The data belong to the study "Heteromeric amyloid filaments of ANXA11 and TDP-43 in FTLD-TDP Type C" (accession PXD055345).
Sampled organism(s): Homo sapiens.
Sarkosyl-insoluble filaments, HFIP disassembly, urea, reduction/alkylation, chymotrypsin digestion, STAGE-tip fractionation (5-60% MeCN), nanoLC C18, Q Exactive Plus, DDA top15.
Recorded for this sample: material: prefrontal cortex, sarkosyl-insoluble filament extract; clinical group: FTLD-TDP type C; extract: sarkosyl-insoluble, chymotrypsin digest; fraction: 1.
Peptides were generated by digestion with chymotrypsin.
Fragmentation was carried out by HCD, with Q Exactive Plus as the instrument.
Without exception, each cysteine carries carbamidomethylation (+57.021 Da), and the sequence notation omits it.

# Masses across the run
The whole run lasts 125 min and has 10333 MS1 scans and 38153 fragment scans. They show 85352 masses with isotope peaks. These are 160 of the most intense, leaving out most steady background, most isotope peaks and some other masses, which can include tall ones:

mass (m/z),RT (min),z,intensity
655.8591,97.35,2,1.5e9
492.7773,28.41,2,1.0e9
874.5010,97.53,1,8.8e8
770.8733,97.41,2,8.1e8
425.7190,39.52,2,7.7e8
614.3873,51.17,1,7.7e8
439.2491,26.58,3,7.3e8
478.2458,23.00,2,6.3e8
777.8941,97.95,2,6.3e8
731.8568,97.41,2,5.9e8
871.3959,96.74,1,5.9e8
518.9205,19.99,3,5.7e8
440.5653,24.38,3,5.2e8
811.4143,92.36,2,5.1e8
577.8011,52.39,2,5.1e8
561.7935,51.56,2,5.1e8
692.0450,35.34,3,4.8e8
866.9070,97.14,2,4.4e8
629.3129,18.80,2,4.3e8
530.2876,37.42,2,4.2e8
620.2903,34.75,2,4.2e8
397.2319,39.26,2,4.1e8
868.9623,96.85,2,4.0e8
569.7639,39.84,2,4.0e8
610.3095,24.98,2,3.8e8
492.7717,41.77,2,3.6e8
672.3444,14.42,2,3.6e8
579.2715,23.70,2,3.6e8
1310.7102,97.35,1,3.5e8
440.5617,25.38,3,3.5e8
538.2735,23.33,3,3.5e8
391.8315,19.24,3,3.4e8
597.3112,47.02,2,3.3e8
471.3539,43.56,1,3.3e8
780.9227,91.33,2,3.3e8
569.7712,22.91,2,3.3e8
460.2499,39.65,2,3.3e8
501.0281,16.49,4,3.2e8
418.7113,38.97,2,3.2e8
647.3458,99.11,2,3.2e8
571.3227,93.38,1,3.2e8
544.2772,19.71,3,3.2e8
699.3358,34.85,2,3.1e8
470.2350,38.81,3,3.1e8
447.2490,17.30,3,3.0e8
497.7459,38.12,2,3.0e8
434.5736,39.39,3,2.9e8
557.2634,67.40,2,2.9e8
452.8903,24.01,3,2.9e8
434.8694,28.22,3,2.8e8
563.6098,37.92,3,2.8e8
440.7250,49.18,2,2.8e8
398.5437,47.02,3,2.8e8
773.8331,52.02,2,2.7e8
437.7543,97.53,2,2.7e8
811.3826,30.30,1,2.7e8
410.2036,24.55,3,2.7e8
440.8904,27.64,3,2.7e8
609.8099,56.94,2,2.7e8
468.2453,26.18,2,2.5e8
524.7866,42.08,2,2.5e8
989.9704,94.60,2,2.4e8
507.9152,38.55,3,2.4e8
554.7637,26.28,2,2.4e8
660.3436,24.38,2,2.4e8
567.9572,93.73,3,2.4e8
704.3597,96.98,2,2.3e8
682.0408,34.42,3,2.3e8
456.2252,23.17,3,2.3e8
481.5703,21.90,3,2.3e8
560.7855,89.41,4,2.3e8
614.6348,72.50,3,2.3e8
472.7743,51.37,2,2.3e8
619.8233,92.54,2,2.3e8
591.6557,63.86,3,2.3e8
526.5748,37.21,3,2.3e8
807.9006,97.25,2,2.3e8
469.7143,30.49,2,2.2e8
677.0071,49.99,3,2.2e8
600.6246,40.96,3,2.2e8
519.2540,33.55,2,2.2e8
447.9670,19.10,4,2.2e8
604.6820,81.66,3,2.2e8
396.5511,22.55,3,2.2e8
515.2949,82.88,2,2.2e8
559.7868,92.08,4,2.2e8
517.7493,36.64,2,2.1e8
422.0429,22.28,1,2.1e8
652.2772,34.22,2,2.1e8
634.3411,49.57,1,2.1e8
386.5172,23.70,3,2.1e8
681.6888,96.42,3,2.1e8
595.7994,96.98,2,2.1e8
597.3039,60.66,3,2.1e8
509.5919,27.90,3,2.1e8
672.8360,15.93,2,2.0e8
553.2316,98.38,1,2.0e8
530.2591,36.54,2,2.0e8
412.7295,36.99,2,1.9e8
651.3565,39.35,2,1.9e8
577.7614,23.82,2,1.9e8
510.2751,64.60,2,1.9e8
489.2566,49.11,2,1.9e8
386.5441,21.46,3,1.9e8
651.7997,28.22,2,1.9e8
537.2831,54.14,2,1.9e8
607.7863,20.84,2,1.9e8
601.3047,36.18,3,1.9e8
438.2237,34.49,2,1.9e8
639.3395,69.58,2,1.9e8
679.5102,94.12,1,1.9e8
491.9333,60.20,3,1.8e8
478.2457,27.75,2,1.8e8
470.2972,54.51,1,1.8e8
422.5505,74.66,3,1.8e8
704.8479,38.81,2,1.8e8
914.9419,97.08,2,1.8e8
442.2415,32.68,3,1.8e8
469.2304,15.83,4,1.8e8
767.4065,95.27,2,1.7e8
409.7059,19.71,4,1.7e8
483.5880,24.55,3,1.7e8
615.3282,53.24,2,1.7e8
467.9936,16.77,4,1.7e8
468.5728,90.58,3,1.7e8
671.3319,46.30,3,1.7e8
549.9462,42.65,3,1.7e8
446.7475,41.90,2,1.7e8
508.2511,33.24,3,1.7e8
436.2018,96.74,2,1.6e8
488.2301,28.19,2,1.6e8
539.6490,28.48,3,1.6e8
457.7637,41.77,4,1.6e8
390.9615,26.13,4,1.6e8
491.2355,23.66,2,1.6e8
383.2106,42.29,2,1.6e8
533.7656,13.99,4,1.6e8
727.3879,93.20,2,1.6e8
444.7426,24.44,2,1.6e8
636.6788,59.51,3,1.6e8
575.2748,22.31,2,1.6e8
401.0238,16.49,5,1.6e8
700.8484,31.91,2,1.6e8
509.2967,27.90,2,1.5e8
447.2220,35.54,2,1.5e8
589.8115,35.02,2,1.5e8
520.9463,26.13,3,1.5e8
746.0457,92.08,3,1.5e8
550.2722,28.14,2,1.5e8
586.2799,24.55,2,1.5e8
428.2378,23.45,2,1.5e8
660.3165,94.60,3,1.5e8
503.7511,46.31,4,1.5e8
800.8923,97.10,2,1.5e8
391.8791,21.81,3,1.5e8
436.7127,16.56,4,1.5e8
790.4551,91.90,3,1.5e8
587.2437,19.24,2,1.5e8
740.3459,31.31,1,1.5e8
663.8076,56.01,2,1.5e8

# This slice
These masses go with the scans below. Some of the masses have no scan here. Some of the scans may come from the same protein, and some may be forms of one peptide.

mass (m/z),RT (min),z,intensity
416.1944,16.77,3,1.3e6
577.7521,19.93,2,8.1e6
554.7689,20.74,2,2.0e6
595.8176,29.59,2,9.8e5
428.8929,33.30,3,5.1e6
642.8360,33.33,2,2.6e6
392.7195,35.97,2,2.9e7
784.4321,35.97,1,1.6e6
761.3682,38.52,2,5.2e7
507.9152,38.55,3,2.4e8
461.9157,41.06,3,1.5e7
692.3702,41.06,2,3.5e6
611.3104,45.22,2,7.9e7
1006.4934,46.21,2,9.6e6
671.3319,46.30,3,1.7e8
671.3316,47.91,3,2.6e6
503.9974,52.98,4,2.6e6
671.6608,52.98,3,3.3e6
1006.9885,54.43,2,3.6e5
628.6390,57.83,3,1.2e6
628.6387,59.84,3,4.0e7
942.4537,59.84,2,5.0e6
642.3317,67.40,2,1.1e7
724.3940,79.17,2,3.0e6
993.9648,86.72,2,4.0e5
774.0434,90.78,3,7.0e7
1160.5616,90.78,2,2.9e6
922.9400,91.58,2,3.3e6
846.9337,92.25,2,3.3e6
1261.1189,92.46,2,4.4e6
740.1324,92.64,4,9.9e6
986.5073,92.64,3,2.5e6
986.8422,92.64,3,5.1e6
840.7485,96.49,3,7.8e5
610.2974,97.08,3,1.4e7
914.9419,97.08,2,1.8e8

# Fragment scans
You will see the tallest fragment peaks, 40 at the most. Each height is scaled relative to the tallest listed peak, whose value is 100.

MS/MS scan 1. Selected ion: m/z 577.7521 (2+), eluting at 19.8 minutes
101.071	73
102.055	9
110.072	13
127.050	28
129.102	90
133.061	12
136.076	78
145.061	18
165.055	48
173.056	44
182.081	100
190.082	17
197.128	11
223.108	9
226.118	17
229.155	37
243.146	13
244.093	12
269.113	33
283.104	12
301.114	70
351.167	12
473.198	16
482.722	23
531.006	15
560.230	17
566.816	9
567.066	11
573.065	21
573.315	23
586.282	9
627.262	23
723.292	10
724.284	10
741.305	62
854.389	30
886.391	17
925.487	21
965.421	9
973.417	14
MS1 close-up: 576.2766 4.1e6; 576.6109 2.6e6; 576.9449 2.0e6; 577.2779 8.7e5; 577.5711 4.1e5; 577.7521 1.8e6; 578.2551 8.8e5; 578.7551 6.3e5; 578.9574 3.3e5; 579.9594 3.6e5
Suggested sequence: GDQINKDDSY, 99%
Marked peaks: {"101.071": "immonium Q", "136.076": "immonium Y", "145.061": "a2", "173.056": "b2", "182.081": "y1", "243.146": "internal NK", "244.093": "internal DQ", "269.113": "y2", "283.104": "b3-H2O", "301.114": "b3", "473.198": "internal NKDD", "482.722": "y8-H2O++", "627.262": "y5", "723.292": "y6-H2O", "724.284": "y6-NH3", "741.305": "y6", "854.389": "y7", "886.391": "b8", "965.421": "y8-NH3", "973.417": "b9"}

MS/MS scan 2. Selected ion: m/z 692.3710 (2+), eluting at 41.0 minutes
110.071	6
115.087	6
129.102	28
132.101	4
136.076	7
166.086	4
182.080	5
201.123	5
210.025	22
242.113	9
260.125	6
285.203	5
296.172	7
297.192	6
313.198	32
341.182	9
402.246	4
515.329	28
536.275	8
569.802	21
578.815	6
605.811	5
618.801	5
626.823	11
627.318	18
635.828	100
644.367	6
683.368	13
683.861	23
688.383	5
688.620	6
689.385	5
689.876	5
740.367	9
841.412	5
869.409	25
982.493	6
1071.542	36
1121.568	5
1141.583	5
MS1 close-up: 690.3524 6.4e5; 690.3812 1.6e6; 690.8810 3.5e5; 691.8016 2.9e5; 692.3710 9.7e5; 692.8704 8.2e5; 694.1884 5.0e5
Suggested sequence: VGRPSNEELRNL, 99%
Marked peaks: {"129.102": "a2", "132.101": "y1", "285.203": "a3", "296.172": "b3-NH3", "313.198": "b3", "402.246": "y3", "515.329": "y4", "536.275": "y9++", "569.802": "b10++", "605.811": "y10-NH3++", "626.823": "b11++", "644.367": "y5", "683.368": "prec-H2O++", "683.861": "prec-NH3++", "740.367": "b7", "841.412": "a8", "869.409": "b8", "982.493": "b9", "1071.542": "y9", "1121.568": "b10-NH3"}

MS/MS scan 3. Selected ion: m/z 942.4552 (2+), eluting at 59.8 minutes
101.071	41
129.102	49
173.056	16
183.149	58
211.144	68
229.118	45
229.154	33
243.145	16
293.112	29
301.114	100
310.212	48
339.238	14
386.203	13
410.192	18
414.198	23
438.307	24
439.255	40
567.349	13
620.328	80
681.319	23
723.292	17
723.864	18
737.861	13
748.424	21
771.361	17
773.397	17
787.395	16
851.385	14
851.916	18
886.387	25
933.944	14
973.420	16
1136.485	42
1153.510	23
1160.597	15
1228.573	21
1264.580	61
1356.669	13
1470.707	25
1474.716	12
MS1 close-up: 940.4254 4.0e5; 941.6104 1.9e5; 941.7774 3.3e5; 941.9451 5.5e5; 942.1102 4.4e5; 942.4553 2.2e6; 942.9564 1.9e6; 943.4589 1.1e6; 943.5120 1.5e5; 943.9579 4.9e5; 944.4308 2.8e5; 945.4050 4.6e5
Compared with scan 1, this peptide measures about 729.41 Da heavier. Recurring here: that scan's b2, b3, b8 and b9. Moved by the same mass: that scan's y5 to 1356.669 (y11 here), y6 to 1470.707 (y12 here).
Suggested sequence: GDQINKDDSYKPIVEY, 99%
Marked peaks: {"101.071": "immonium Q", "173.056": "b2", "183.149": "internal PI-CO", "211.144": "internal PI", "229.118": "internal VE", "243.145": "internal NK", "293.112": "y2-H2O", "301.114": "b3", "310.212": "internal PIV", "339.238": "internal KPI", "386.203": "a4", "410.192": "y3", "414.198": "b4", "438.307": "internal KPIV", "439.255": "internal PIVE", "620.328": "y5", "681.319": "b12++", "737.861": "b13++", "748.424": "y6", "771.361": "b7", "787.395": "b14++", "851.916": "b15++", "886.387": "b8", "933.944": "prec-NH3++", "973.420": "b9", "1136.485": "b10", "1228.573": "y10", "1264.580": "b11", "1356.669": "y11", "1470.707": "y12", "1474.716": "b13"}

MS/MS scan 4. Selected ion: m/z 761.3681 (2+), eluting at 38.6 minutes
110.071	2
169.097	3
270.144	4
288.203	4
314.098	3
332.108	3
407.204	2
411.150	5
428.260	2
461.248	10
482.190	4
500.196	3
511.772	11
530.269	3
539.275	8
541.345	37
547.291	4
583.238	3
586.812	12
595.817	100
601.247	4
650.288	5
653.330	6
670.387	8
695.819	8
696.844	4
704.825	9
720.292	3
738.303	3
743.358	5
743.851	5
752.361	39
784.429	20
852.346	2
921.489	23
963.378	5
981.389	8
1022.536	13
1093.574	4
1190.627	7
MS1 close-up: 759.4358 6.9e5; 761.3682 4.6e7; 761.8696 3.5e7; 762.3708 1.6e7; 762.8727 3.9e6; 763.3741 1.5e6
Suggested sequence: ESDPATHNEPGVRL, 99%
Marked peaks: {"110.071": "immonium H", "169.097": "internal PA", "270.144": "internal PAT", "288.203": "y2", "314.098": "b3-H2O", "332.108": "b3", "407.204": "internal PATH", "411.150": "b4-H2O", "461.248": "y8++", "482.190": "b5-H2O", "500.196": "b5", "511.772": "y9++", "541.345": "y5", "547.291": "y10++", "583.238": "b6-H2O", "586.812": "y11-H2O++", "595.817": "y11++", "601.247": "b6", "650.288": "internal PATHNE", "653.330": "y12++", "670.387": "y6", "695.819": "b13++", "696.844": "y13++", "720.292": "b7-H2O", "738.303": "b7", "752.361": "prec-H2O++", "784.429": "y7", "852.346": "b8", "921.489": "y8", "963.378": "b9-H2O", "981.389": "b9", "1022.536": "y9", "1093.574": "y10", "1190.627": "y11"}

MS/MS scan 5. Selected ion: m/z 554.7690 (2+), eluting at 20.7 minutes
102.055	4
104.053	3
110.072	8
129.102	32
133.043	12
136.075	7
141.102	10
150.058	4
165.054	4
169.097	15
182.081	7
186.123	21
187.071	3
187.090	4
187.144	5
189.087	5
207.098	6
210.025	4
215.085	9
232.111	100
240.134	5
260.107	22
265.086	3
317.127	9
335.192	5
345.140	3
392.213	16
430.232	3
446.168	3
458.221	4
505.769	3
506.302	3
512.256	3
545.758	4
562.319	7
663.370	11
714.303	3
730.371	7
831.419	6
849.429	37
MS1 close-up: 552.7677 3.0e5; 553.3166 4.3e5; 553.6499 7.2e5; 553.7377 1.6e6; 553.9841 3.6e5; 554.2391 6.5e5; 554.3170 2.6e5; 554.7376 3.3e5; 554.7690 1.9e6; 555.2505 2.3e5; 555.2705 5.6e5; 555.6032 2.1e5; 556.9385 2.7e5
Suggested sequence: CVGETGLGKST, 50%; or CVGETGIGKST, 50%
The sequence fits with Ile and with Leu.
Marked peaks, taking the likeliest candidate: {"102.055": "y1-H2O", "133.043": "a1", "186.123": "internal GK", "187.071": "internal GE", "189.087": "y2-H2O", "207.098": "y2", "232.111": "a2", "260.107": "b2", "317.127": "b3", "335.192": "y3", "345.140": "internal GETG", "392.213": "y4", "446.168": "b4", "545.758": "prec-H2O++", "562.319": "y6", "663.370": "y7", "831.419": "y9-H2O", "849.429": "y9"}

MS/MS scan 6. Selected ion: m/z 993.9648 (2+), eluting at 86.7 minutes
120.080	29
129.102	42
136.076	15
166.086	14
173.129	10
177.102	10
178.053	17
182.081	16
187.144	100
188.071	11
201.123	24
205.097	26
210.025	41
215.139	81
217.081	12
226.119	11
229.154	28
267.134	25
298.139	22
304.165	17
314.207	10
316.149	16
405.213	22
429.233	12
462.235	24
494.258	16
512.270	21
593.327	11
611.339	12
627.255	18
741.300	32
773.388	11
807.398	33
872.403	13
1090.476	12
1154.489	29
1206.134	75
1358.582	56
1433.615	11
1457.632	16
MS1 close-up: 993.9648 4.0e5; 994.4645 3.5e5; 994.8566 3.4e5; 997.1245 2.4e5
Against scan 1, this peptide measures about 832.43 Da heavier. Shared peaks include that scan's y1, y5 and y6.
Suggested sequence: TIVDTVGFGDQINKDDSY, 99%
Marked peaks: {"120.080": "immonium F", "136.076": "immonium Y", "173.129": "internal TV-CO", "177.102": "internal GF-CO", "182.081": "y1", "187.144": "a2", "201.123": "internal TV", "205.097": "internal GF", "215.139": "b2", "217.081": "internal DT", "298.139": "internal VDT-H2O", "304.165": "internal VGF", "314.207": "b3", "316.149": "internal VDT", "405.213": "internal TVGF", "429.233": "b4", "512.270": "b5-H2O", "611.339": "b6-H2O", "627.255": "y5", "741.300": "y6", "1154.489": "y10", "1358.582": "y12", "1457.632": "y13"}

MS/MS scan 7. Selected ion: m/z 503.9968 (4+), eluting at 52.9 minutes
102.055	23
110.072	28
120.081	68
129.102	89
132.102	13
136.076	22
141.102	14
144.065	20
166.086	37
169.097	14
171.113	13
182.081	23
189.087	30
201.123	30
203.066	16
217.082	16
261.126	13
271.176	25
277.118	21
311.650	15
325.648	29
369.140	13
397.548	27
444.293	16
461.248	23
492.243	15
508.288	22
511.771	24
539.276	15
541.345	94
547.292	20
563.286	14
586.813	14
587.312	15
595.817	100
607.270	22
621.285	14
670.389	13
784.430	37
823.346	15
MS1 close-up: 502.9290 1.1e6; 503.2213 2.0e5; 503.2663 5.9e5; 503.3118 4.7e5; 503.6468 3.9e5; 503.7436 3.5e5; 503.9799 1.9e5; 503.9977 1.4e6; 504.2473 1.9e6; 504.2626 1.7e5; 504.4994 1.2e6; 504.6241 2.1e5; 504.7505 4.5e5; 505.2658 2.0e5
Against scan 4, the neutral mass is about 491.24 Da heavier. Recurring here: that scan's y5, y6, y7, y8++, y9++, y10++ and y11++. Moved by the same mass: scan 4's b3 to 823.346 (b7 here).
Suggested sequence: N(deam)TKFESDPATHNEPGVRL, 98%
Marked peaks: {"102.055": "immonium E", "110.072": "immonium H", "120.081": "immonium F", "132.102": "y1", "141.102": "internal PA-CO", "169.097": "internal PA", "189.087": "a2", "203.066": "internal SD", "217.082": "b2", "271.176": "y5++", "277.118": "internal FE", "397.548": "y11+++", "444.293": "y4", "461.248": "y8++", "492.243": "b4", "511.771": "y9++", "541.345": "y5", "547.292": "y10++", "586.813": "y11-H2O++", "587.312": "y11-H2O++ isotope", "595.817": "y11++", "621.285": "b5", "670.389": "y6", "784.430": "y7", "823.346": "b7"}

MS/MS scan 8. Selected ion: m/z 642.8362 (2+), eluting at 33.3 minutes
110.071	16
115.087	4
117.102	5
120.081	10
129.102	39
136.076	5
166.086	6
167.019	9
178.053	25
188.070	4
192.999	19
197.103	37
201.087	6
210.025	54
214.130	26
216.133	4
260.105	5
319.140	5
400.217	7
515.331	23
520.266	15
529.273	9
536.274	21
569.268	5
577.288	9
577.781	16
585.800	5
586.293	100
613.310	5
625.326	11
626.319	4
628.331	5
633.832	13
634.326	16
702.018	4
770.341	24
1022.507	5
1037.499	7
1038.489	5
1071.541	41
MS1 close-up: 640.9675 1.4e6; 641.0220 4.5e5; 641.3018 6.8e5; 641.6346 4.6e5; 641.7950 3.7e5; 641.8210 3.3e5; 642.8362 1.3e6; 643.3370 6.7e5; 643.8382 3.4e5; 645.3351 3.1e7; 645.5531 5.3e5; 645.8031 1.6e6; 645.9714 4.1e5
Against scan 2, the neutral mass is about 99.07 Da lighter. Shared peaks include scan 2's y4, y9 and y9++. Moved by the same mass, divided by the ion's charge: that scan's b3 to 214.130 (b2 here), b8 to 770.341 (b7 here), b10++ to 520.266 (b9++ here), b11++ to 577.288 (b10++ here).
Suggested sequence: GRPSNEELRNL, 90%
Marked peaks: {"197.103": "b2-NH3", "214.130": "b2", "515.331": "y4", "520.266": "b9++", "536.274": "y9++", "577.288": "b10++", "633.832": "prec-H2O++", "634.326": "prec-NH3++", "770.341": "b7", "1022.507": "b9-NH3", "1071.541": "y9"}

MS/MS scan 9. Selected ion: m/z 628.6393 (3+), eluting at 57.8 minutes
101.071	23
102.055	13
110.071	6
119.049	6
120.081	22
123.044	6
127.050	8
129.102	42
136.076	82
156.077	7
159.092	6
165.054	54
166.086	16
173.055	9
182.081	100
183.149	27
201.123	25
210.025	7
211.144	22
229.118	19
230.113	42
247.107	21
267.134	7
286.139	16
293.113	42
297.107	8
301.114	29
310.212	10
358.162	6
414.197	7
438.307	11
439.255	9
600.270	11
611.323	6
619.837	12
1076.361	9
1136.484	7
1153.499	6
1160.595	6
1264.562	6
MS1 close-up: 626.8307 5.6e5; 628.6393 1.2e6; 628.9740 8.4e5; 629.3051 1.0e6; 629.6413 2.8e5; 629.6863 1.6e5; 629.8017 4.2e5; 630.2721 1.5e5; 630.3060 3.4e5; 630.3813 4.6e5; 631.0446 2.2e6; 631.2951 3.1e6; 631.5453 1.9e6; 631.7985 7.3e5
Same neutral mass as scan 3, at another charge, but 2 min earlier. Recurring here: that scan's b2, b3, b4 and b10.
Suggested sequence: GDQINKDDSYKPIVEY, 90%
Marked peaks: {"101.071": "immonium Q", "102.055": "immonium E", "136.076": "immonium Y", "173.055": "b2", "182.081": "y1", "293.113": "y2-H2O", "301.114": "b3", "310.212": "internal PIV", "414.197": "b4", "438.307": "internal KPIV", "439.255": "internal PIVE", "1136.484": "b10"}

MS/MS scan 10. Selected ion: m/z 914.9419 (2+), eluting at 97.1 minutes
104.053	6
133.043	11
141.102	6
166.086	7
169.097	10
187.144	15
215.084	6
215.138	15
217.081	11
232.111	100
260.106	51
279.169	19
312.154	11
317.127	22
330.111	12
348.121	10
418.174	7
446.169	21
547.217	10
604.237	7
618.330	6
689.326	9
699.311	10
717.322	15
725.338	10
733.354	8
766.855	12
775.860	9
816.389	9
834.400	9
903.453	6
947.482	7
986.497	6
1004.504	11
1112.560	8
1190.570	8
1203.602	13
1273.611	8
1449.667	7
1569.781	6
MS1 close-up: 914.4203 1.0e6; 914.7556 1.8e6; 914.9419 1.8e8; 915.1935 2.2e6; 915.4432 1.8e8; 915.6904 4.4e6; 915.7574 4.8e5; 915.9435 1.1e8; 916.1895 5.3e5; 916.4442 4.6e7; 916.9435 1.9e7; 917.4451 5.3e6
Suggested sequence: CVGETGLGKSTLMDTLF, 50%; or CVGETGIGKSTLMDTLF, 50%
The sequence fits with Ile and with Leu.
Marked peaks, taking the likeliest candidate: {"104.053": "immonium M", "133.043": "a1", "166.086": "y1", "187.144": "internal TL-CO", "215.138": "internal TL", "217.081": "internal DT", "232.111": "a2", "260.106": "b2", "279.169": "y2", "317.127": "b3", "330.111": "internal MDT-H2O", "348.121": "internal MDT", "418.174": "a4", "446.169": "b4", "547.217": "b5", "604.237": "b6", "689.326": "a7", "699.311": "b7-H2O", "717.322": "b7", "725.338": "b14++", "766.855": "b15-H2O++", "775.860": "b15++", "1112.560": "y10", "1203.602": "b12", "1449.667": "b14", "1569.781": "y15"}

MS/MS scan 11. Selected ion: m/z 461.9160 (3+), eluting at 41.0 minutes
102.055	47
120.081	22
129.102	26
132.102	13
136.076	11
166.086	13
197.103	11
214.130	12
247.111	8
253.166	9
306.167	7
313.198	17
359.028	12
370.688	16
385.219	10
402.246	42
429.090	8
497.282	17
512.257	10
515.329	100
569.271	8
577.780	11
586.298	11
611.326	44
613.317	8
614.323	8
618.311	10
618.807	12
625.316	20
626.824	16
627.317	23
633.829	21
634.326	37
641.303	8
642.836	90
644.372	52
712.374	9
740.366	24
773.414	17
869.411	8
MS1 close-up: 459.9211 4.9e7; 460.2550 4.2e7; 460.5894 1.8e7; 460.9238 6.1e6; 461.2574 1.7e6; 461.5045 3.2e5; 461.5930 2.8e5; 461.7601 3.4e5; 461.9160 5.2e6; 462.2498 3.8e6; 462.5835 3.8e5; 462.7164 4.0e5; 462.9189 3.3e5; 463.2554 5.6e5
The same neutral mass as scan 2, at another charge and at about the same time. Recurring here: scan 2's b3, b7, b8, b11++, y1, y3, y4 and y5.
Suggested sequence: VGRPSNEELRNL, 99%
Marked peaks: {"102.055": "immonium E", "129.102": "a2", "132.102": "y1", "214.130": "internal GR", "306.167": "b6++", "313.198": "b3", "370.688": "b7++", "385.219": "y3-NH3", "402.246": "y3", "497.282": "b5", "515.329": "y4", "611.326": "b6", "614.323": "y10++", "618.311": "b11-NH3++", "626.824": "b11++", "633.829": "y11-H2O++", "634.326": "y11-NH3++", "642.836": "y11++", "644.372": "y5", "712.374": "a7", "740.366": "b7", "773.414": "y6", "869.411": "b8"}

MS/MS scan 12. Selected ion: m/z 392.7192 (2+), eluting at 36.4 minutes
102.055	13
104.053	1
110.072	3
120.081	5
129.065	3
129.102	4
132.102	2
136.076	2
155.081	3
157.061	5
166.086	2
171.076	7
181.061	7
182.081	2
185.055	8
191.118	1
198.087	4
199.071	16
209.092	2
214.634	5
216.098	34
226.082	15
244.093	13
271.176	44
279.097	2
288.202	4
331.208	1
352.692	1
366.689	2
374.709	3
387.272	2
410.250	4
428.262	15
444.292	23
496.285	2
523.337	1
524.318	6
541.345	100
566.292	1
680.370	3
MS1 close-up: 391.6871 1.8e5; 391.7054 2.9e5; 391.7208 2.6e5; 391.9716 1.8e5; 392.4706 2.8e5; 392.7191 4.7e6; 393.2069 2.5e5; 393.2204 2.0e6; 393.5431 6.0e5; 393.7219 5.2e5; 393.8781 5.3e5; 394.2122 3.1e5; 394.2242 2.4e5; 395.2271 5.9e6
Compared with scan 4, this peptide measures about 737.30 Da lighter. The peaks in common include that scan's y2 and y5. Shifted by that mass: that scan's b9 to 244.093 (b2 here).
Suggested sequence: NEPGVRL, 99%
Marked peaks: {"102.055": "immonium E", "132.102": "y1", "155.081": "internal PG", "216.098": "a2", "226.082": "b2-H2O", "244.093": "b2", "271.176": "y5++", "288.202": "y2", "387.272": "y3", "410.250": "internal PGVR", "444.292": "y4", "524.318": "y5-NH3", "541.345": "y5"}

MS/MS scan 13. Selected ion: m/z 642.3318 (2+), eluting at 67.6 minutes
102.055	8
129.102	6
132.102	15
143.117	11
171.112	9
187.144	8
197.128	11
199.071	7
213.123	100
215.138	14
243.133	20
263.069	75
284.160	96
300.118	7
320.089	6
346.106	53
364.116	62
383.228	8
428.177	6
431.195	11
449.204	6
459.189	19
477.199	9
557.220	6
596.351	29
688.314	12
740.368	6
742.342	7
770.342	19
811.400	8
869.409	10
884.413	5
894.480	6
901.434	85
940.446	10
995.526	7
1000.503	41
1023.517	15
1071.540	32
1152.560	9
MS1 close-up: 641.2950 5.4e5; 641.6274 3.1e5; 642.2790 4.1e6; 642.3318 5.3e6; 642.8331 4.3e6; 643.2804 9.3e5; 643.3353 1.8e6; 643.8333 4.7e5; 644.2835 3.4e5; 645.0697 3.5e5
Suggested sequence: (ac)-AVAVGRPSNEEL, 99%
Marked peaks: {"102.055": "immonium E", "132.102": "y1", "143.117": "internal VA-CO", "171.112": "internal VA", "213.123": "b2", "243.133": "y2-H2O", "284.160": "b3", "383.228": "b4", "428.177": "internal PSNE", "557.220": "internal PSNEE", "596.351": "b6", "688.314": "y6", "884.413": "y8-NH3", "894.480": "b9", "901.434": "y8", "995.526": "a10", "1000.503": "y9", "1023.517": "b10", "1071.540": "y10", "1152.560": "b11"}

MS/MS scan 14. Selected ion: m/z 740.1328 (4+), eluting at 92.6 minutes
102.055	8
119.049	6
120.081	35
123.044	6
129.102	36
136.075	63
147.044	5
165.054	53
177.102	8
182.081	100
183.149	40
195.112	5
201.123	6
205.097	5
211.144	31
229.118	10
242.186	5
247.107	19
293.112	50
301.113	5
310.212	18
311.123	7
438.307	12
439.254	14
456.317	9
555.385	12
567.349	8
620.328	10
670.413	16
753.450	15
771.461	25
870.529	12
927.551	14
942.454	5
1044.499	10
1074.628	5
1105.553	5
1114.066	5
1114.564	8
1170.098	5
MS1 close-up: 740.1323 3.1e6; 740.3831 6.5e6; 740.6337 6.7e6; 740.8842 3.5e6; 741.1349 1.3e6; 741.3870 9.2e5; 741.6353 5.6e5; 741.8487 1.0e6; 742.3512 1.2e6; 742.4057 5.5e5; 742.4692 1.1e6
Suggested sequence: KLTIVDTVGFGDQINKDDSYKPIVEY, 90%
Marked peaks: {"102.055": "immonium E", "120.081": "immonium F", "136.075": "immonium Y", "177.102": "internal GF-CO", "182.081": "y1", "183.149": "internal PI-CO", "201.123": "internal TV", "205.097": "internal GF", "211.144": "internal PI", "229.118": "internal VE", "242.186": "b2", "293.112": "y2-H2O", "301.113": "internal GDQ", "310.212": "internal PIV", "311.123": "y2", "438.307": "b4-H2O", "439.254": "internal PIVE", "456.317": "b4", "555.385": "b5", "620.328": "y5", "670.413": "b6", "753.450": "b7-H2O", "771.461": "b7", "870.529": "b8", "927.551": "b9", "942.454": "y16++", "1044.499": "y18++", "1074.628": "b10", "1105.553": "b20++"}

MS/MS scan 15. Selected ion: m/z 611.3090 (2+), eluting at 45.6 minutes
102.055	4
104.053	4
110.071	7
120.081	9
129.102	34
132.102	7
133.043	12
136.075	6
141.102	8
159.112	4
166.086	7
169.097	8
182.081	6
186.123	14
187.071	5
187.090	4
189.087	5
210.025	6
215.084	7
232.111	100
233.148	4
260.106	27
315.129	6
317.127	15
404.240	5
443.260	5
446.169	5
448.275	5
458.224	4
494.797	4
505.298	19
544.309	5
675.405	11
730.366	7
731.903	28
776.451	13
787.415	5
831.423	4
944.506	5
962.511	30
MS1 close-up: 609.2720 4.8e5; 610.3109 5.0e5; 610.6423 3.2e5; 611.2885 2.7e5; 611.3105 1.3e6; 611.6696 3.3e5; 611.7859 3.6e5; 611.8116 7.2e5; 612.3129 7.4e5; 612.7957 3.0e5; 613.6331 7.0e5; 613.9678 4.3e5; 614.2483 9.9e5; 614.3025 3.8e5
Suggested sequence: CVGETGLGKSTL, 50%; or CVGETGIGKSTL, 50%
The sequence fits with Ile and with Leu.
Marked peaks, taking the likeliest candidate: {"102.055": "immonium E", "132.102": "y1", "133.043": "a1", "186.123": "internal GK", "187.071": "internal GE", "189.087": "internal ST", "232.111": "a2", "233.148": "y2", "260.106": "b2", "317.127": "b3", "446.169": "b4", "448.275": "y4", "505.298": "y5", "675.405": "y7", "776.451": "y8", "944.506": "y10-H2O", "962.511": "y10"}

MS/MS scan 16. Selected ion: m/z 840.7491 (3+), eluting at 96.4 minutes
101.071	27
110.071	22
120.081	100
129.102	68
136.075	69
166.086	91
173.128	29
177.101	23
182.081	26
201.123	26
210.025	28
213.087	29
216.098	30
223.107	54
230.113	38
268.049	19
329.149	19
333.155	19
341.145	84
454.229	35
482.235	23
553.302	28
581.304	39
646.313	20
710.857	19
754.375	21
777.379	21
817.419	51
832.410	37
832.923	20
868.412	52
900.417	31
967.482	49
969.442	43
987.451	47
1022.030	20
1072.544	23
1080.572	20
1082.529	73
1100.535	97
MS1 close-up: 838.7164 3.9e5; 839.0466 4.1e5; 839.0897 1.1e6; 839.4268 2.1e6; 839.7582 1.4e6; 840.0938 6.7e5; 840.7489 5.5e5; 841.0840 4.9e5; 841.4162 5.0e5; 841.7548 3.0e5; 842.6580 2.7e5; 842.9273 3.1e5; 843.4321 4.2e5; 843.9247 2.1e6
Suggested sequence: SLSGHVGFDSLPDQLVNKSTSQGF, 99%
Marked peaks: {"101.071": "immonium Q", "110.071": "immonium H", "120.081": "immonium F", "166.086": "y1", "173.128": "a2", "201.123": "b2", "213.087": "internal PD", "216.098": "internal SQ", "223.107": "y2", "333.155": "y3-H2O", "341.145": "internal PDQ", "454.229": "internal LPDQ", "482.235": "b5", "581.304": "b6", "710.857": "y13++", "754.375": "y7", "777.379": "b15++", "868.412": "y8", "900.417": "b9", "967.482": "y9", "969.442": "b10-H2O", "987.451": "b10", "1072.544": "a11", "1080.572": "y10", "1082.529": "b11-H2O", "1100.535": "b11"}

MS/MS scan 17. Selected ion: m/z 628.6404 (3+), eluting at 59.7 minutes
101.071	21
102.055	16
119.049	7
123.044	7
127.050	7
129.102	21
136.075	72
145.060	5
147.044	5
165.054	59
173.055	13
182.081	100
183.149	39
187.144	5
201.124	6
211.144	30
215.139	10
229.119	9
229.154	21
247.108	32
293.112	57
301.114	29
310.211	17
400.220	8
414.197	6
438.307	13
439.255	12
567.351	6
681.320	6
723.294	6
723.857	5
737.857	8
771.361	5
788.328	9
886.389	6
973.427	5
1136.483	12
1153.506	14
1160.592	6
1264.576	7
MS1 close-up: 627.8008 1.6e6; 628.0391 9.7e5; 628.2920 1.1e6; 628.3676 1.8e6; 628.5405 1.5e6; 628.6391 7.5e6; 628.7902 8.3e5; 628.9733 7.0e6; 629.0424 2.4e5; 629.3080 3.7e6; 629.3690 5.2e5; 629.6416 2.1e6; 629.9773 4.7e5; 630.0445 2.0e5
Same precursor as scan 9, but 2 min later. The peaks in common include scan 9's b2, b3, b4, b10 and y1.
Suggested sequence: GDQINKDDSYKPIVEY, 99%
Marked peaks: {"101.071": "immonium Q", "102.055": "immonium E", "136.075": "immonium Y", "145.060": "a2", "173.055": "b2", "182.081": "y1", "183.149": "internal PI-CO", "201.124": "internal VE-CO", "211.144": "internal PI", "229.119": "internal VE", "293.112": "y2-H2O", "301.114": "b3", "310.211": "internal PIV", "414.197": "b4", "438.307": "internal KPIV", "439.255": "internal PIVE", "681.320": "b12++", "737.857": "b13++", "771.361": "b7", "886.389": "b8", "973.427": "b9", "1136.483": "b10", "1264.576": "b11"}

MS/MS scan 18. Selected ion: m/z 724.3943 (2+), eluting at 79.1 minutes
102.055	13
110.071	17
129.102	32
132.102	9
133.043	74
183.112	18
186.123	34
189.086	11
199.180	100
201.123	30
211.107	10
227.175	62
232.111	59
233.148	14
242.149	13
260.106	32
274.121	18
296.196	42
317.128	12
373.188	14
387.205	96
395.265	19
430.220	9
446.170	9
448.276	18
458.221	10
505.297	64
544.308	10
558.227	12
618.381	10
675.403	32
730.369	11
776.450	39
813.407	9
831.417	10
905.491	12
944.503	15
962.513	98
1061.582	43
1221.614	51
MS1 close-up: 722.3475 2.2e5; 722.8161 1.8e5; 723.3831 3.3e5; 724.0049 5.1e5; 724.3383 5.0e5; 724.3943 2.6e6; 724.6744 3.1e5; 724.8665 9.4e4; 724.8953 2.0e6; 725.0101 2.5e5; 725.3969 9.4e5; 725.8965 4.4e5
Suggested sequence: ILCVGETGLGKSTL, 50%; or ILCVGETGIGKSTL, 50%
The sequence fits with Ile and with Leu.
Marked peaks, taking the likeliest candidate: {"102.055": "immonium E", "132.102": "y1", "133.043": "immonium C(cam)", "186.123": "internal GK", "189.086": "internal ST", "199.180": "a2", "227.175": "b2", "232.111": "internal CV-CO", "233.148": "y2", "260.106": "internal CV", "274.121": "internal LC", "317.128": "internal CVG", "373.188": "internal LCV", "387.205": "b3", "446.170": "internal CVGE", "448.276": "y4", "505.297": "y5", "618.381": "y6", "675.403": "y7", "776.450": "y8", "905.491": "y9", "944.503": "y10-H2O", "962.513": "y10", "1061.582": "y11", "1221.614": "y12"}

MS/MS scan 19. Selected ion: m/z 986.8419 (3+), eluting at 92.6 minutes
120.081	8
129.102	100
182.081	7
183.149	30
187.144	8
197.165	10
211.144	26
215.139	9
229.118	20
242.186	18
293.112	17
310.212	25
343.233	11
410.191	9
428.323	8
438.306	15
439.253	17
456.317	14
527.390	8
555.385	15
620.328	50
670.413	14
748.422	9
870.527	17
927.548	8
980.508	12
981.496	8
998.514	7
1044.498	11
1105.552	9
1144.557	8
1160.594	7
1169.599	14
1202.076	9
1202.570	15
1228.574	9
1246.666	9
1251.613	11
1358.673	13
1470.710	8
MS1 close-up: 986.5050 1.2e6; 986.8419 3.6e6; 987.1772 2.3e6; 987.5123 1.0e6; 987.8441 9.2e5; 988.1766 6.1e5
Suggested sequence: KLTIVDTVGFGDQINKDDSYKPIVEY as its M+1 isotope, 99%
Marked peaks: {"120.081": "immonium F", "182.081": "y1", "183.149": "internal PI-CO", "187.144": "internal LT-CO", "211.144": "internal PI", "215.139": "internal LT", "229.118": "internal VE", "242.186": "b2", "293.112": "y2-H2O", "310.212": "internal PIV", "343.233": "b3", "410.191": "y3", "428.323": "a4", "438.306": "b4-H2O", "439.253": "internal PIVE", "456.317": "b4", "527.390": "a5", "555.385": "b5", "620.328": "y5", "670.413": "b6", "748.422": "y6", "870.527": "b8", "927.548": "b9", "980.508": "b18++", "981.496": "y8-NH3", "998.514": "y8", "1044.498": "y18++", "1105.552": "b20++", "1144.557": "y20++", "1160.594": "b21-H2O++", "1169.599": "b21++", "1202.076": "y21++", "1202.570": "y21++ isotope", "1228.574": "y10", "1246.666": "b12", "1251.613": "y22++", "1358.673": "y24++", "1470.710": "y12"}

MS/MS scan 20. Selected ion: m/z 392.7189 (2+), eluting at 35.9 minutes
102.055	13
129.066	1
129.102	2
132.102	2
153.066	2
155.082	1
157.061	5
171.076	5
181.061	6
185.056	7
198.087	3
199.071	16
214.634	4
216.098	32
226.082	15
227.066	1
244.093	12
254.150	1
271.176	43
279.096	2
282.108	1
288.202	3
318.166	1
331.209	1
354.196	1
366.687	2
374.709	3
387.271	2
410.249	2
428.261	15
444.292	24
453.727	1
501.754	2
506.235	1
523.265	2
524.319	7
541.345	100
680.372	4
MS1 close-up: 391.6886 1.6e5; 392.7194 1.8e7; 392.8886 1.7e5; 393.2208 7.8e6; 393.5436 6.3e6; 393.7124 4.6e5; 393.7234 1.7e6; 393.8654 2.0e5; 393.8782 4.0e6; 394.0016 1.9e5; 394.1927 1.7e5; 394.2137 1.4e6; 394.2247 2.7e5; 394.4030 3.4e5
Same precursor as scan 12. The peaks in common include scan 12's b2, y1, y2, y3, y4, y5 and y5++.
Suggested sequence: NEPGVRL, 99%
Marked peaks: {"102.055": "immonium E", "132.102": "y1", "155.082": "internal PG", "216.098": "a2", "226.082": "b2-H2O", "227.066": "b2-NH3", "244.093": "b2", "254.150": "internal PGV", "271.176": "y5++", "288.202": "y2", "318.166": "b6-H2O++", "387.271": "y3", "410.249": "internal PGVR", "444.292": "y4", "524.319": "y5-NH3", "541.345": "y5"}

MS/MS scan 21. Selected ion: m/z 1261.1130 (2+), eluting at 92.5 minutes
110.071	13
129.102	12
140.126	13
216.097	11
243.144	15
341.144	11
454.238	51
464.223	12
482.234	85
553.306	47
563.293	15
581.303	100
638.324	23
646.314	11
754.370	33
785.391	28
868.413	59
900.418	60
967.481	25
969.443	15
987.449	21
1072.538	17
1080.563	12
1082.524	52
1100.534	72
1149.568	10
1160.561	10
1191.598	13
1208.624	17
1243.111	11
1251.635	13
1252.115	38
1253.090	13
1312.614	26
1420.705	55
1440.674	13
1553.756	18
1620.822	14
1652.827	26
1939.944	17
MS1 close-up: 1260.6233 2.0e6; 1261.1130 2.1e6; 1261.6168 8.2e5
Suggested sequence: SLSGHVGFDSLPDQLVNKSTSQGF as its M+1 isotope, 90%
Marked peaks: {"110.071": "immonium H", "216.097": "internal SQ", "243.144": "internal NK", "341.144": "internal PDQ", "454.238": "a5", "464.223": "b5-H2O", "482.234": "b5", "553.306": "a6", "563.293": "b6-H2O", "581.303": "b6", "638.324": "b7", "754.370": "y7", "785.391": "b8", "868.413": "y8", "900.418": "b9", "967.481": "y9", "969.443": "b10-H2O", "987.449": "b10", "1072.538": "a11", "1080.563": "y10", "1082.524": "b11-H2O", "1100.534": "b11", "1149.568": "b22++", "1160.561": "y22++", "1191.598": "y11-NH3", "1208.624": "y11", "1252.115": "prec-NH3++", "1312.614": "b13", "1420.705": "y13", "1440.674": "b14", "1553.756": "b15", "1620.822": "y15", "1652.827": "b16", "1939.944": "y18"}

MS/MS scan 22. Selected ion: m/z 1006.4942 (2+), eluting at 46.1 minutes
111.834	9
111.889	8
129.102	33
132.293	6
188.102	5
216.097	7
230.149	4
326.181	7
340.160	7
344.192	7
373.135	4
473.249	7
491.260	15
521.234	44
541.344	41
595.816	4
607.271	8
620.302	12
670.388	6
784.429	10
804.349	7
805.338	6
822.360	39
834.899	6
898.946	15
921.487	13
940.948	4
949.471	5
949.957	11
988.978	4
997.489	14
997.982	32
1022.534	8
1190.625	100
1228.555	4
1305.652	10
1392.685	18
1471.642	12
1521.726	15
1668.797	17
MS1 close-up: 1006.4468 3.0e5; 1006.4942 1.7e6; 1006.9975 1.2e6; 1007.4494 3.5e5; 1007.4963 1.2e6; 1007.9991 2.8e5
Relative to scan 7, the neutral mass is about 0.98 Da lighter. The peaks in common include that scan's y5, y6, y7 and y11++. Moved by the same mass: that scan's b2 to 216.097, b4 to 491.260, b5 to 620.302, b7 to 822.360.
Suggested sequence: NTKFESDPATHNEPGVRL, 99%
Marked peaks: {"188.102": "a2", "216.097": "b2", "230.149": "internal TK", "326.181": "b3-H2O", "344.192": "b3", "473.249": "b4-H2O", "491.260": "b4", "541.344": "y5", "595.816": "y11++", "620.302": "b5", "670.388": "y6", "784.429": "y7", "804.349": "b7-H2O", "805.338": "b7-NH3", "822.360": "b7", "834.899": "y15++", "898.946": "y16++", "921.487": "y8", "940.948": "b17++", "949.471": "y17++", "997.489": "prec-H2O++", "997.982": "prec-NH3++", "1022.534": "y9", "1190.625": "y11", "1228.555": "b11", "1305.652": "y12", "1392.685": "y13", "1471.642": "b13", "1521.726": "y14", "1668.797": "y15"}

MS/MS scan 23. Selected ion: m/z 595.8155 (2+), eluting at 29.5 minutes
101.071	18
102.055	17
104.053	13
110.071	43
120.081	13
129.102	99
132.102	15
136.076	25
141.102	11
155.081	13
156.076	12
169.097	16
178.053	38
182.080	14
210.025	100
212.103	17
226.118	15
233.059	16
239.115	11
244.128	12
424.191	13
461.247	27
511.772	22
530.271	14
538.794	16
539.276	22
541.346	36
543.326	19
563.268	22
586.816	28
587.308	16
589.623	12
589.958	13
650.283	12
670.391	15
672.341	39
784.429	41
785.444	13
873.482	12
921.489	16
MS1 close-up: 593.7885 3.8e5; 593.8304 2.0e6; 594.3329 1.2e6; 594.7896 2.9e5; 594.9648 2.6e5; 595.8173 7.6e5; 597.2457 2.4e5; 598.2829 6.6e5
Relative to scan 4, the neutral mass is about 331.11 Da lighter. Shared peaks include scan 4's y5, y6, y7, y8, y8++ and y9++. Shifted by that mass, divided by the ion's charge: that scan's b5 to 169.097 (b2 here), b9 to 650.283 (b6 here), b13++ to 530.271 (b10++ here).
Suggested sequence: PATHNEPGVRL, 99%
Marked peaks: {"102.055": "immonium E", "110.071": "immonium H", "132.102": "y1", "141.102": "a2", "169.097": "b2", "424.191": "internal ATHN", "461.247": "y8++", "511.772": "y9++", "530.271": "b10++", "541.346": "y5", "586.816": "prec-H2O++", "587.308": "prec-NH3++", "650.283": "b6", "670.391": "y6", "784.429": "y7", "921.489": "y8"}

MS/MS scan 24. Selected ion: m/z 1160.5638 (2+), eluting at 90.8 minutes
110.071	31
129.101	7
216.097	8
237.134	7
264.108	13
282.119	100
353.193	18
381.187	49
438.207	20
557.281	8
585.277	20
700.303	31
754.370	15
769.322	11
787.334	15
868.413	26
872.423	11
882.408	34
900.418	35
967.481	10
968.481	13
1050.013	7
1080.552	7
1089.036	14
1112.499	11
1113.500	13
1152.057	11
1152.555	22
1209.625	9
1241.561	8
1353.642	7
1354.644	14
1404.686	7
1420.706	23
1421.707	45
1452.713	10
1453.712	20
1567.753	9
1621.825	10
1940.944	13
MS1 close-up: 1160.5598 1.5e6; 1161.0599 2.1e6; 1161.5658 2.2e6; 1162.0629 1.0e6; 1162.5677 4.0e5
Compared with scan 16, this peptide measures about 200.11 Da lighter. Recurring here: that scan's y7, y8 and y9. Shifted by that mass: that scan's b5 to 282.119 (b3 here), b6 to 381.187 (b4 here), b9 to 700.303 (b7 here), b10 to 787.334 (b8 here), b11 to 900.418 (b9 here).
Suggested sequence: SGHVGFDSLPDQLVNKSTSQGF, 99%
Marked peaks: {"110.071": "immonium H", "216.097": "internal SQ", "237.134": "internal HV", "264.108": "b3-H2O", "282.119": "b3", "353.193": "a4", "381.187": "b4", "438.207": "b5", "557.281": "a6", "585.277": "b6", "700.303": "b7", "754.370": "y7", "769.322": "b8-H2O", "787.334": "b8", "868.413": "y8", "872.423": "a9", "882.408": "b9-H2O", "900.418": "b9", "967.481": "y9", "1112.499": "b11", "1113.500": "b11 isotope", "1152.057": "prec-NH3++", "1152.555": "prec-NH3++ isotope", "1353.642": "b13", "1420.706": "y13", "1452.713": "b14"}

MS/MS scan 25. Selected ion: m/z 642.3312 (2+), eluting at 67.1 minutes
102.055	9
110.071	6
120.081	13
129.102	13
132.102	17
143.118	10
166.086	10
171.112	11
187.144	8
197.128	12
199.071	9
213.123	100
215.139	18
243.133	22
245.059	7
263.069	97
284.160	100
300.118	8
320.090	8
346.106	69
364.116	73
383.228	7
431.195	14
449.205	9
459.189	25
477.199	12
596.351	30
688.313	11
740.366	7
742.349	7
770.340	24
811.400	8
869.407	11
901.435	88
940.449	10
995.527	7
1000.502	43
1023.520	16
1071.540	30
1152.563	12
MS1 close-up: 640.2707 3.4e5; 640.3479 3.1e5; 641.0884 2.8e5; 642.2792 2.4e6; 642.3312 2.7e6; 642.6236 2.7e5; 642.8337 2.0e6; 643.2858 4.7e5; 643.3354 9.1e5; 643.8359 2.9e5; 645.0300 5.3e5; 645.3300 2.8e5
Same precursor as scan 13. The peaks in common include scan 13's b6, b10, b11, y1, y6, y8, y9 and y10.
Suggested sequence: (ac)-AVAVGRPSNEEL, 99%
Marked peaks: {"102.055": "immonium E", "132.102": "y1", "143.118": "internal VA-CO", "171.112": "internal VA", "213.123": "b2", "243.133": "y2-H2O", "284.160": "b3", "383.228": "b4", "596.351": "b6", "688.313": "y6", "901.435": "y8", "995.527": "a10", "1000.502": "y9", "1023.520": "b10", "1071.540": "y10", "1152.563": "b11"}

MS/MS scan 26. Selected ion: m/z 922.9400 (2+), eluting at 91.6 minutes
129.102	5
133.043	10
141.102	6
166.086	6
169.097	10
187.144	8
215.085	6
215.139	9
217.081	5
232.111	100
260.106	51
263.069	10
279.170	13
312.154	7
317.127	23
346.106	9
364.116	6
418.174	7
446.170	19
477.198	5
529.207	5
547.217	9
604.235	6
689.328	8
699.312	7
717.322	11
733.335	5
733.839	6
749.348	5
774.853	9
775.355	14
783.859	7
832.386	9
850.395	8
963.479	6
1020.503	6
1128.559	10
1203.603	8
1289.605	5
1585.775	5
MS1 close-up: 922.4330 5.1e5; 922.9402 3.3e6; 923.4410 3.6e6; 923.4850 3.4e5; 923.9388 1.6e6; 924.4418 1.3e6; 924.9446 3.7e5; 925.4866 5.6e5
Suggested sequence: CVGETGLGKSTLM(ox)DTLF, 50%; or CVGETGIGKSTLM(ox)DTLF, 50%
The sequence fits with Ile and with Leu.
Marked peaks, taking the likeliest candidate: {"133.043": "a1", "166.086": "y1", "187.144": "internal TL-CO", "215.139": "internal TL", "217.081": "internal DT", "232.111": "a2", "260.106": "b2", "263.069": "internal M(ox)D", "279.170": "y2", "317.127": "b3", "346.106": "internal M(ox)DT-H2O", "364.116": "internal M(ox)DT", "418.174": "a4", "446.170": "b4", "477.198": "internal TLM(ox)D", "529.207": "b5-H2O", "547.217": "b5", "604.235": "b6", "689.328": "a7", "699.312": "b7-H2O", "717.322": "b7", "733.335": "b14++", "733.839": "b14++ isotope", "774.853": "b15-H2O++", "775.355": "b15-H2O++ isotope", "783.859": "b15++", "1128.559": "y10", "1203.603": "b12", "1585.775": "y15"}

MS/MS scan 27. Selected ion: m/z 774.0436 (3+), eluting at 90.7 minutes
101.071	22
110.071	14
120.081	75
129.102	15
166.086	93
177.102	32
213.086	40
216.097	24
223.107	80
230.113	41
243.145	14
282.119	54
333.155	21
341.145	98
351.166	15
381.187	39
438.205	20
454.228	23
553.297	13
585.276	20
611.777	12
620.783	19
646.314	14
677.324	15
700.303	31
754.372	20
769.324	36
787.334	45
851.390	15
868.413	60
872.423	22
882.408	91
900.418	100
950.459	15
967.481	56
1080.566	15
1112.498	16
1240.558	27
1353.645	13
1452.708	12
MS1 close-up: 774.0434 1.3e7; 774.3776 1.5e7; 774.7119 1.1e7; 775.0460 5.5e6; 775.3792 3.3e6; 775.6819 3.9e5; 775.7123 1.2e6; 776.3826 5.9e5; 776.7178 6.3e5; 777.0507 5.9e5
Same neutral mass as scan 24, in a different charge state and at about the same time. Recurring here: scan 24's b8, b9, b11, b13, b14, y7, y8 and y9.
Suggested sequence: SGHVGFDSLPDQLVNKSTSQGF, 99%
Marked peaks: {"101.071": "immonium Q", "110.071": "immonium H", "120.081": "immonium F", "166.086": "y1", "213.086": "internal PD", "216.097": "internal SQ", "223.107": "y2", "243.145": "internal NK", "282.119": "b3", "333.155": "y3-H2O", "341.145": "internal PDQ", "351.166": "y3", "381.187": "b4", "438.205": "b5", "454.228": "internal LPDQ", "553.297": "internal PDQLV", "585.276": "b6", "611.777": "b12-H2O++", "620.783": "b12++", "677.324": "b13++", "700.303": "b7", "754.372": "y7", "769.324": "b8-H2O", "787.334": "b8", "851.390": "y8-NH3", "868.413": "y8", "872.423": "a9", "882.408": "b9-H2O", "900.418": "b9", "950.459": "y9-NH3", "967.481": "y9", "1080.566": "y10", "1112.498": "b11", "1240.558": "b12", "1353.645": "b13", "1452.708": "b14"}

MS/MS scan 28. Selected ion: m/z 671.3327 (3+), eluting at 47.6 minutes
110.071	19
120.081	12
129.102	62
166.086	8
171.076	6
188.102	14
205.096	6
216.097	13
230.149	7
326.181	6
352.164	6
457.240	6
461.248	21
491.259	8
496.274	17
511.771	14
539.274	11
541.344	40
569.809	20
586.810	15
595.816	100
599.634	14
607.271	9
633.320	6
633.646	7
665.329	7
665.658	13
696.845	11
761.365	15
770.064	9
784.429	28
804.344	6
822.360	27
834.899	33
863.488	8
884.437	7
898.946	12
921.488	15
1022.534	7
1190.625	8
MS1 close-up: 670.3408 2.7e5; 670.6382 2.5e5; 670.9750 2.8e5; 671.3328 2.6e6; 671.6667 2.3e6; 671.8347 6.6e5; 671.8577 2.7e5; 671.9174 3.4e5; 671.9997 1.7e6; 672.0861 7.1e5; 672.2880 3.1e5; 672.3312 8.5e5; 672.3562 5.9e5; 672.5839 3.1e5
Same neutral mass as scan 22, in a different charge state, but 2 min later. Shared peaks include that scan's y5, y7, y8, y9, y11, y11++, y15++ and y16++.
Suggested sequence: NTKFESDPATHNEPGVRL, 99%
Marked peaks: {"110.071": "immonium H", "120.081": "immonium F", "188.102": "a2", "216.097": "b2", "230.149": "internal TK", "326.181": "b3-H2O", "461.248": "y8++", "491.259": "b4", "511.771": "y9++", "541.344": "y5", "586.810": "y11-H2O++", "595.816": "y11++", "599.634": "y16+++", "633.320": "y17+++", "665.329": "prec-H2O+++", "665.658": "prec-NH3+++", "696.845": "y13++", "761.365": "y14++", "784.429": "y7", "804.344": "b7-H2O", "822.360": "b7", "834.899": "y15++", "898.946": "y16++", "921.488": "y8", "1022.534": "y9", "1190.625": "y11"}

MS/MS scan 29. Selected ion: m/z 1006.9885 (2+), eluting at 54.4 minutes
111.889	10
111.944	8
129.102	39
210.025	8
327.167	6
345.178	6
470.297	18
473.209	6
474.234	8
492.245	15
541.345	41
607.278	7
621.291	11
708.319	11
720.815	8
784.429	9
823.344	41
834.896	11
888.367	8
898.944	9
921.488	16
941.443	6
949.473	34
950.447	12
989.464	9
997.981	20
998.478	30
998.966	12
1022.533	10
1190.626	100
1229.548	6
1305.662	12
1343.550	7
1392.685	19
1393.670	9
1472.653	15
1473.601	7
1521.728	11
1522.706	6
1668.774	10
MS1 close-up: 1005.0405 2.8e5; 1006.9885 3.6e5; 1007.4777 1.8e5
Same neutral mass as scan 7, at another charge, but 2 min later. Recurring here: that scan's b4, b5, b7, y5 and y7.
Suggested sequence: N(deam)TKFESDPATHNEPGVRL, 99%
Marked peaks: {"327.167": "b3-H2O", "345.178": "b3", "474.234": "b4-H2O", "492.245": "b4", "541.345": "y5", "621.291": "b5", "708.319": "b6", "784.429": "y7", "823.344": "b7", "834.896": "y15++", "898.944": "y16++", "921.488": "y8", "941.443": "b17++", "949.473": "y17++", "997.981": "prec-H2O++", "998.478": "prec-NH3++", "1022.533": "y9", "1190.626": "y11", "1229.548": "b11", "1305.662": "y12", "1392.685": "y13", "1472.653": "b13", "1521.728": "y14", "1668.774": "y15"}

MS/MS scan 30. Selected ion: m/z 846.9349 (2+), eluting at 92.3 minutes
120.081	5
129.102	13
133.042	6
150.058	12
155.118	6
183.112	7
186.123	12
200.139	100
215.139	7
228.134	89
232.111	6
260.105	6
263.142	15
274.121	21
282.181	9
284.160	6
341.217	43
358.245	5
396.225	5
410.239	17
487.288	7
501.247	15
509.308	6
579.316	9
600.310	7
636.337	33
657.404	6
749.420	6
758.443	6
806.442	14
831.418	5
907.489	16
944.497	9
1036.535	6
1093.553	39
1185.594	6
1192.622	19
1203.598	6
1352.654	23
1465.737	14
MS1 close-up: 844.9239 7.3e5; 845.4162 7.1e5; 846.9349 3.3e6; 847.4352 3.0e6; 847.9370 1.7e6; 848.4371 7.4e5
Suggested sequence: NILCVGETGIGKSTLM, 50%; or NILCVGETGLGKSTLM, 50%
The sequence fits with Ile and with Leu.
Marked peaks, taking the likeliest candidate: {"133.042": "immonium C(cam)", "150.058": "y1", "186.123": "internal GK", "200.139": "a2", "215.139": "internal TL", "228.134": "b2", "232.111": "internal CV-CO", "260.105": "internal CV", "263.142": "y2", "274.121": "internal LC", "341.217": "b3", "501.247": "b4", "579.316": "y5", "600.310": "b5", "636.337": "y6", "749.420": "y7", "806.442": "y8", "907.489": "y9", "1036.535": "y10", "1093.553": "y11", "1192.622": "y12", "1352.654": "y13", "1465.737": "y14"}

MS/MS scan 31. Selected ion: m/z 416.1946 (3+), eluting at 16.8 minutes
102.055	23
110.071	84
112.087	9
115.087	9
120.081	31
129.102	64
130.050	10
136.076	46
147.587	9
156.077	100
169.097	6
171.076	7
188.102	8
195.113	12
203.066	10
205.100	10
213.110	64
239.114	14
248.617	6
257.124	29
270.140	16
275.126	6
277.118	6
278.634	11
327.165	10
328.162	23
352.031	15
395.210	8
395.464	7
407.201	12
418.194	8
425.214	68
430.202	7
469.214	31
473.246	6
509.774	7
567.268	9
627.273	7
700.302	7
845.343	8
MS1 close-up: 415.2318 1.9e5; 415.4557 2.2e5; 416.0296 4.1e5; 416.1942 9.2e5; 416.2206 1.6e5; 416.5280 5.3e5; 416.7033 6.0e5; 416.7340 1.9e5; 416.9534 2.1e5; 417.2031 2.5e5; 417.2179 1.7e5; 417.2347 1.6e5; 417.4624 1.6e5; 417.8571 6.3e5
Compared with scan 22, the neutral mass is about 765.41 Da lighter. Shifted by that mass, divided by the ion's charge: scan 22's y8 to 156.077 (y1 here), y9 to 257.124 (y2 here), y11 to 425.214 (y4 here), y11++ to 213.110 (y4++ here), y13 to 627.273 (y6 here).
Suggested sequence: NTKFESDPATH, 99%
Marked peaks: {"102.055": "immonium E", "110.071": "immonium H", "120.081": "immonium F", "156.077": "y1", "169.097": "internal PA", "188.102": "a2", "203.066": "internal SD", "213.110": "y4++", "239.114": "y2-H2O", "257.124": "y2", "277.118": "internal FE", "327.165": "b3-NH3", "328.162": "y3", "407.201": "y4-H2O", "425.214": "y4", "473.246": "b4-H2O", "627.273": "y6"}

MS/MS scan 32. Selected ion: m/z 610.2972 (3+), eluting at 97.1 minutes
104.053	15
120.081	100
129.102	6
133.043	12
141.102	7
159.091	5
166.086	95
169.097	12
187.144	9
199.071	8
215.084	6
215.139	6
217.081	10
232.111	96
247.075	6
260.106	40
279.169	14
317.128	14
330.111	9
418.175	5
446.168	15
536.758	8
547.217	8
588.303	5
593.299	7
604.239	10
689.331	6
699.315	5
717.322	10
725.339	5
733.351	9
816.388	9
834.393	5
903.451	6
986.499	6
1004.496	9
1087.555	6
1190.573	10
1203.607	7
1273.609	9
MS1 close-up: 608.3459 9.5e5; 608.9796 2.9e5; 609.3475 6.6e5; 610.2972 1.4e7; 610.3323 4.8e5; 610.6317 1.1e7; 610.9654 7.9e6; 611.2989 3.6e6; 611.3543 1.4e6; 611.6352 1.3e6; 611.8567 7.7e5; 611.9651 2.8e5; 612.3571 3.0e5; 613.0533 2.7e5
Suggested sequence: CVGETGLGKSTLMDTLF, 50%; or CVGETGIGKSTLMDTLF, 50%
The sequence fits with Ile and with Leu.
Marked peaks, taking the likeliest candidate: {"104.053": "immonium M", "120.081": "immonium F", "133.043": "a1", "166.086": "y1", "187.144": "internal TL-CO", "199.071": "internal DT-H2O", "215.139": "internal TL", "217.081": "internal DT", "232.111": "a2", "247.075": "internal MD", "260.106": "b2", "279.169": "y2", "317.128": "b3", "418.175": "a4", "446.168": "b4", "536.758": "b11-H2O++", "547.217": "b5", "593.299": "b12-H2O++", "604.239": "b6", "689.331": "a7", "699.315": "b7-H2O", "717.322": "b7", "725.339": "b14++", "1203.607": "b12"}

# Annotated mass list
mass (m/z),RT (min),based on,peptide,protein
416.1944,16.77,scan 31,NTKFESDPATH,SEPTIN11
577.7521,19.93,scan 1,GDQINKDDSY,SEPTIN11
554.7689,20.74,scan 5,CVGETGLGKST (I or L uncertain),SEPTIN11 (or a close relative)
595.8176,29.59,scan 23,PATHNEPGVRL,SEPTIN11
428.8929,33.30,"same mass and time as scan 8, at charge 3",GRPSNEELRNL,SEPTIN11
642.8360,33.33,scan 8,GRPSNEELRNL,SEPTIN11
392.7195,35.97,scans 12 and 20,NEPGVRL,SEPTIN11
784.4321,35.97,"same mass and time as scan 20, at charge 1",NEPGVRL,SEPTIN11
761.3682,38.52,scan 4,ESDPATHNEPGVRL,SEPTIN11
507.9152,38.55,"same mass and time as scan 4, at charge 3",ESDPATHNEPGVRL,SEPTIN11
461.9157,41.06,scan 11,VGRPSNEELRNL,SEPTIN11
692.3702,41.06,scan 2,VGRPSNEELRNL,SEPTIN11
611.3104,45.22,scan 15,CVGETGLGKSTL (I or L uncertain),SEPTIN11 (or a close relative)
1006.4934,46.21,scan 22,NTKFESDPATHNEPGVRL,SEPTIN11
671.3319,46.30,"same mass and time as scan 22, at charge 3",NTKFESDPATHNEPGVRL,SEPTIN11
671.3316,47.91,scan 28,NTKFESDPATHNEPGVRL,SEPTIN11
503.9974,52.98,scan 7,N(deam)TKFESDPATHNEPGVRL,SEPTIN11
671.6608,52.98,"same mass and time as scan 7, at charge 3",N(deam)TKFESDPATHNEPGVRL,SEPTIN11
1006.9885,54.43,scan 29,N(deam)TKFESDPATHNEPGVRL,SEPTIN11
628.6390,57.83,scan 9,GDQINKDDSYKPIVEY,SEPTIN11
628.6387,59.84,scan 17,GDQINKDDSYKPIVEY,SEPTIN11
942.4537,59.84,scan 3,GDQINKDDSYKPIVEY,SEPTIN11
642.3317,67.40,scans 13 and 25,(ac)-AVAVGRPSNEEL,SEPTIN11
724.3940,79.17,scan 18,ILCVGETGLGKSTL (I or L uncertain),SEPTIN11 (or a close relative)
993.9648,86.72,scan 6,TIVDTVGFGDQINKDDSY,SEPTIN11
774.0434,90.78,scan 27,SGHVGFDSLPDQLVNKSTSQGF,SEPTIN11
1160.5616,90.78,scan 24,SGHVGFDSLPDQLVNKSTSQGF,SEPTIN11
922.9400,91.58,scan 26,CVGETGLGKSTLM(ox)DTLF (I or L uncertain),SEPTIN11 (or a close relative)
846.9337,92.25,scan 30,NILCVGETGIGKSTLM (I or L uncertain),SEPTIN11 (or a close relative)
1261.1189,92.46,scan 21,SLSGHVGFDSLPDQLVNKSTSQGF as its M+1 isotope,SEPTIN11
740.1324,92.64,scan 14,KLTIVDTVGFGDQINKDDSYKPIVEY,SEPTIN11
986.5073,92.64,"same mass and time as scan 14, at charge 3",KLTIVDTVGFGDQINKDDSYKPIVEY,SEPTIN11
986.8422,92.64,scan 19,KLTIVDTVGFGDQINKDDSYKPIVEY as its M+1 isotope,SEPTIN11
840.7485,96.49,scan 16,SLSGHVGFDSLPDQLVNKSTSQGF,SEPTIN11
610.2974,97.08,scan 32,CVGETGLGKSTLMDTLF (I or L uncertain),SEPTIN11 (or a close relative)
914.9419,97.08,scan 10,CVGETGLGKSTLMDTLF (I or L uncertain),SEPTIN11 (or a close relative)

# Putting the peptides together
- Scans 1, 2, 3, 4, 5, 6, 7, 8, 9, 10, 11, 12, 13, 14, 15, 16, 17, 18, 19, 20, 21, 22, 23, 24, 25, 26, 27, 28, 29, 30, 31 and 32: 19 peptides of Septin-11 (SEPTIN11, Q9NVA2). These scans cover residues 2-40, 43-80 and 95-120 of its 429 residues. 5 of the peptides could also come from a close relative.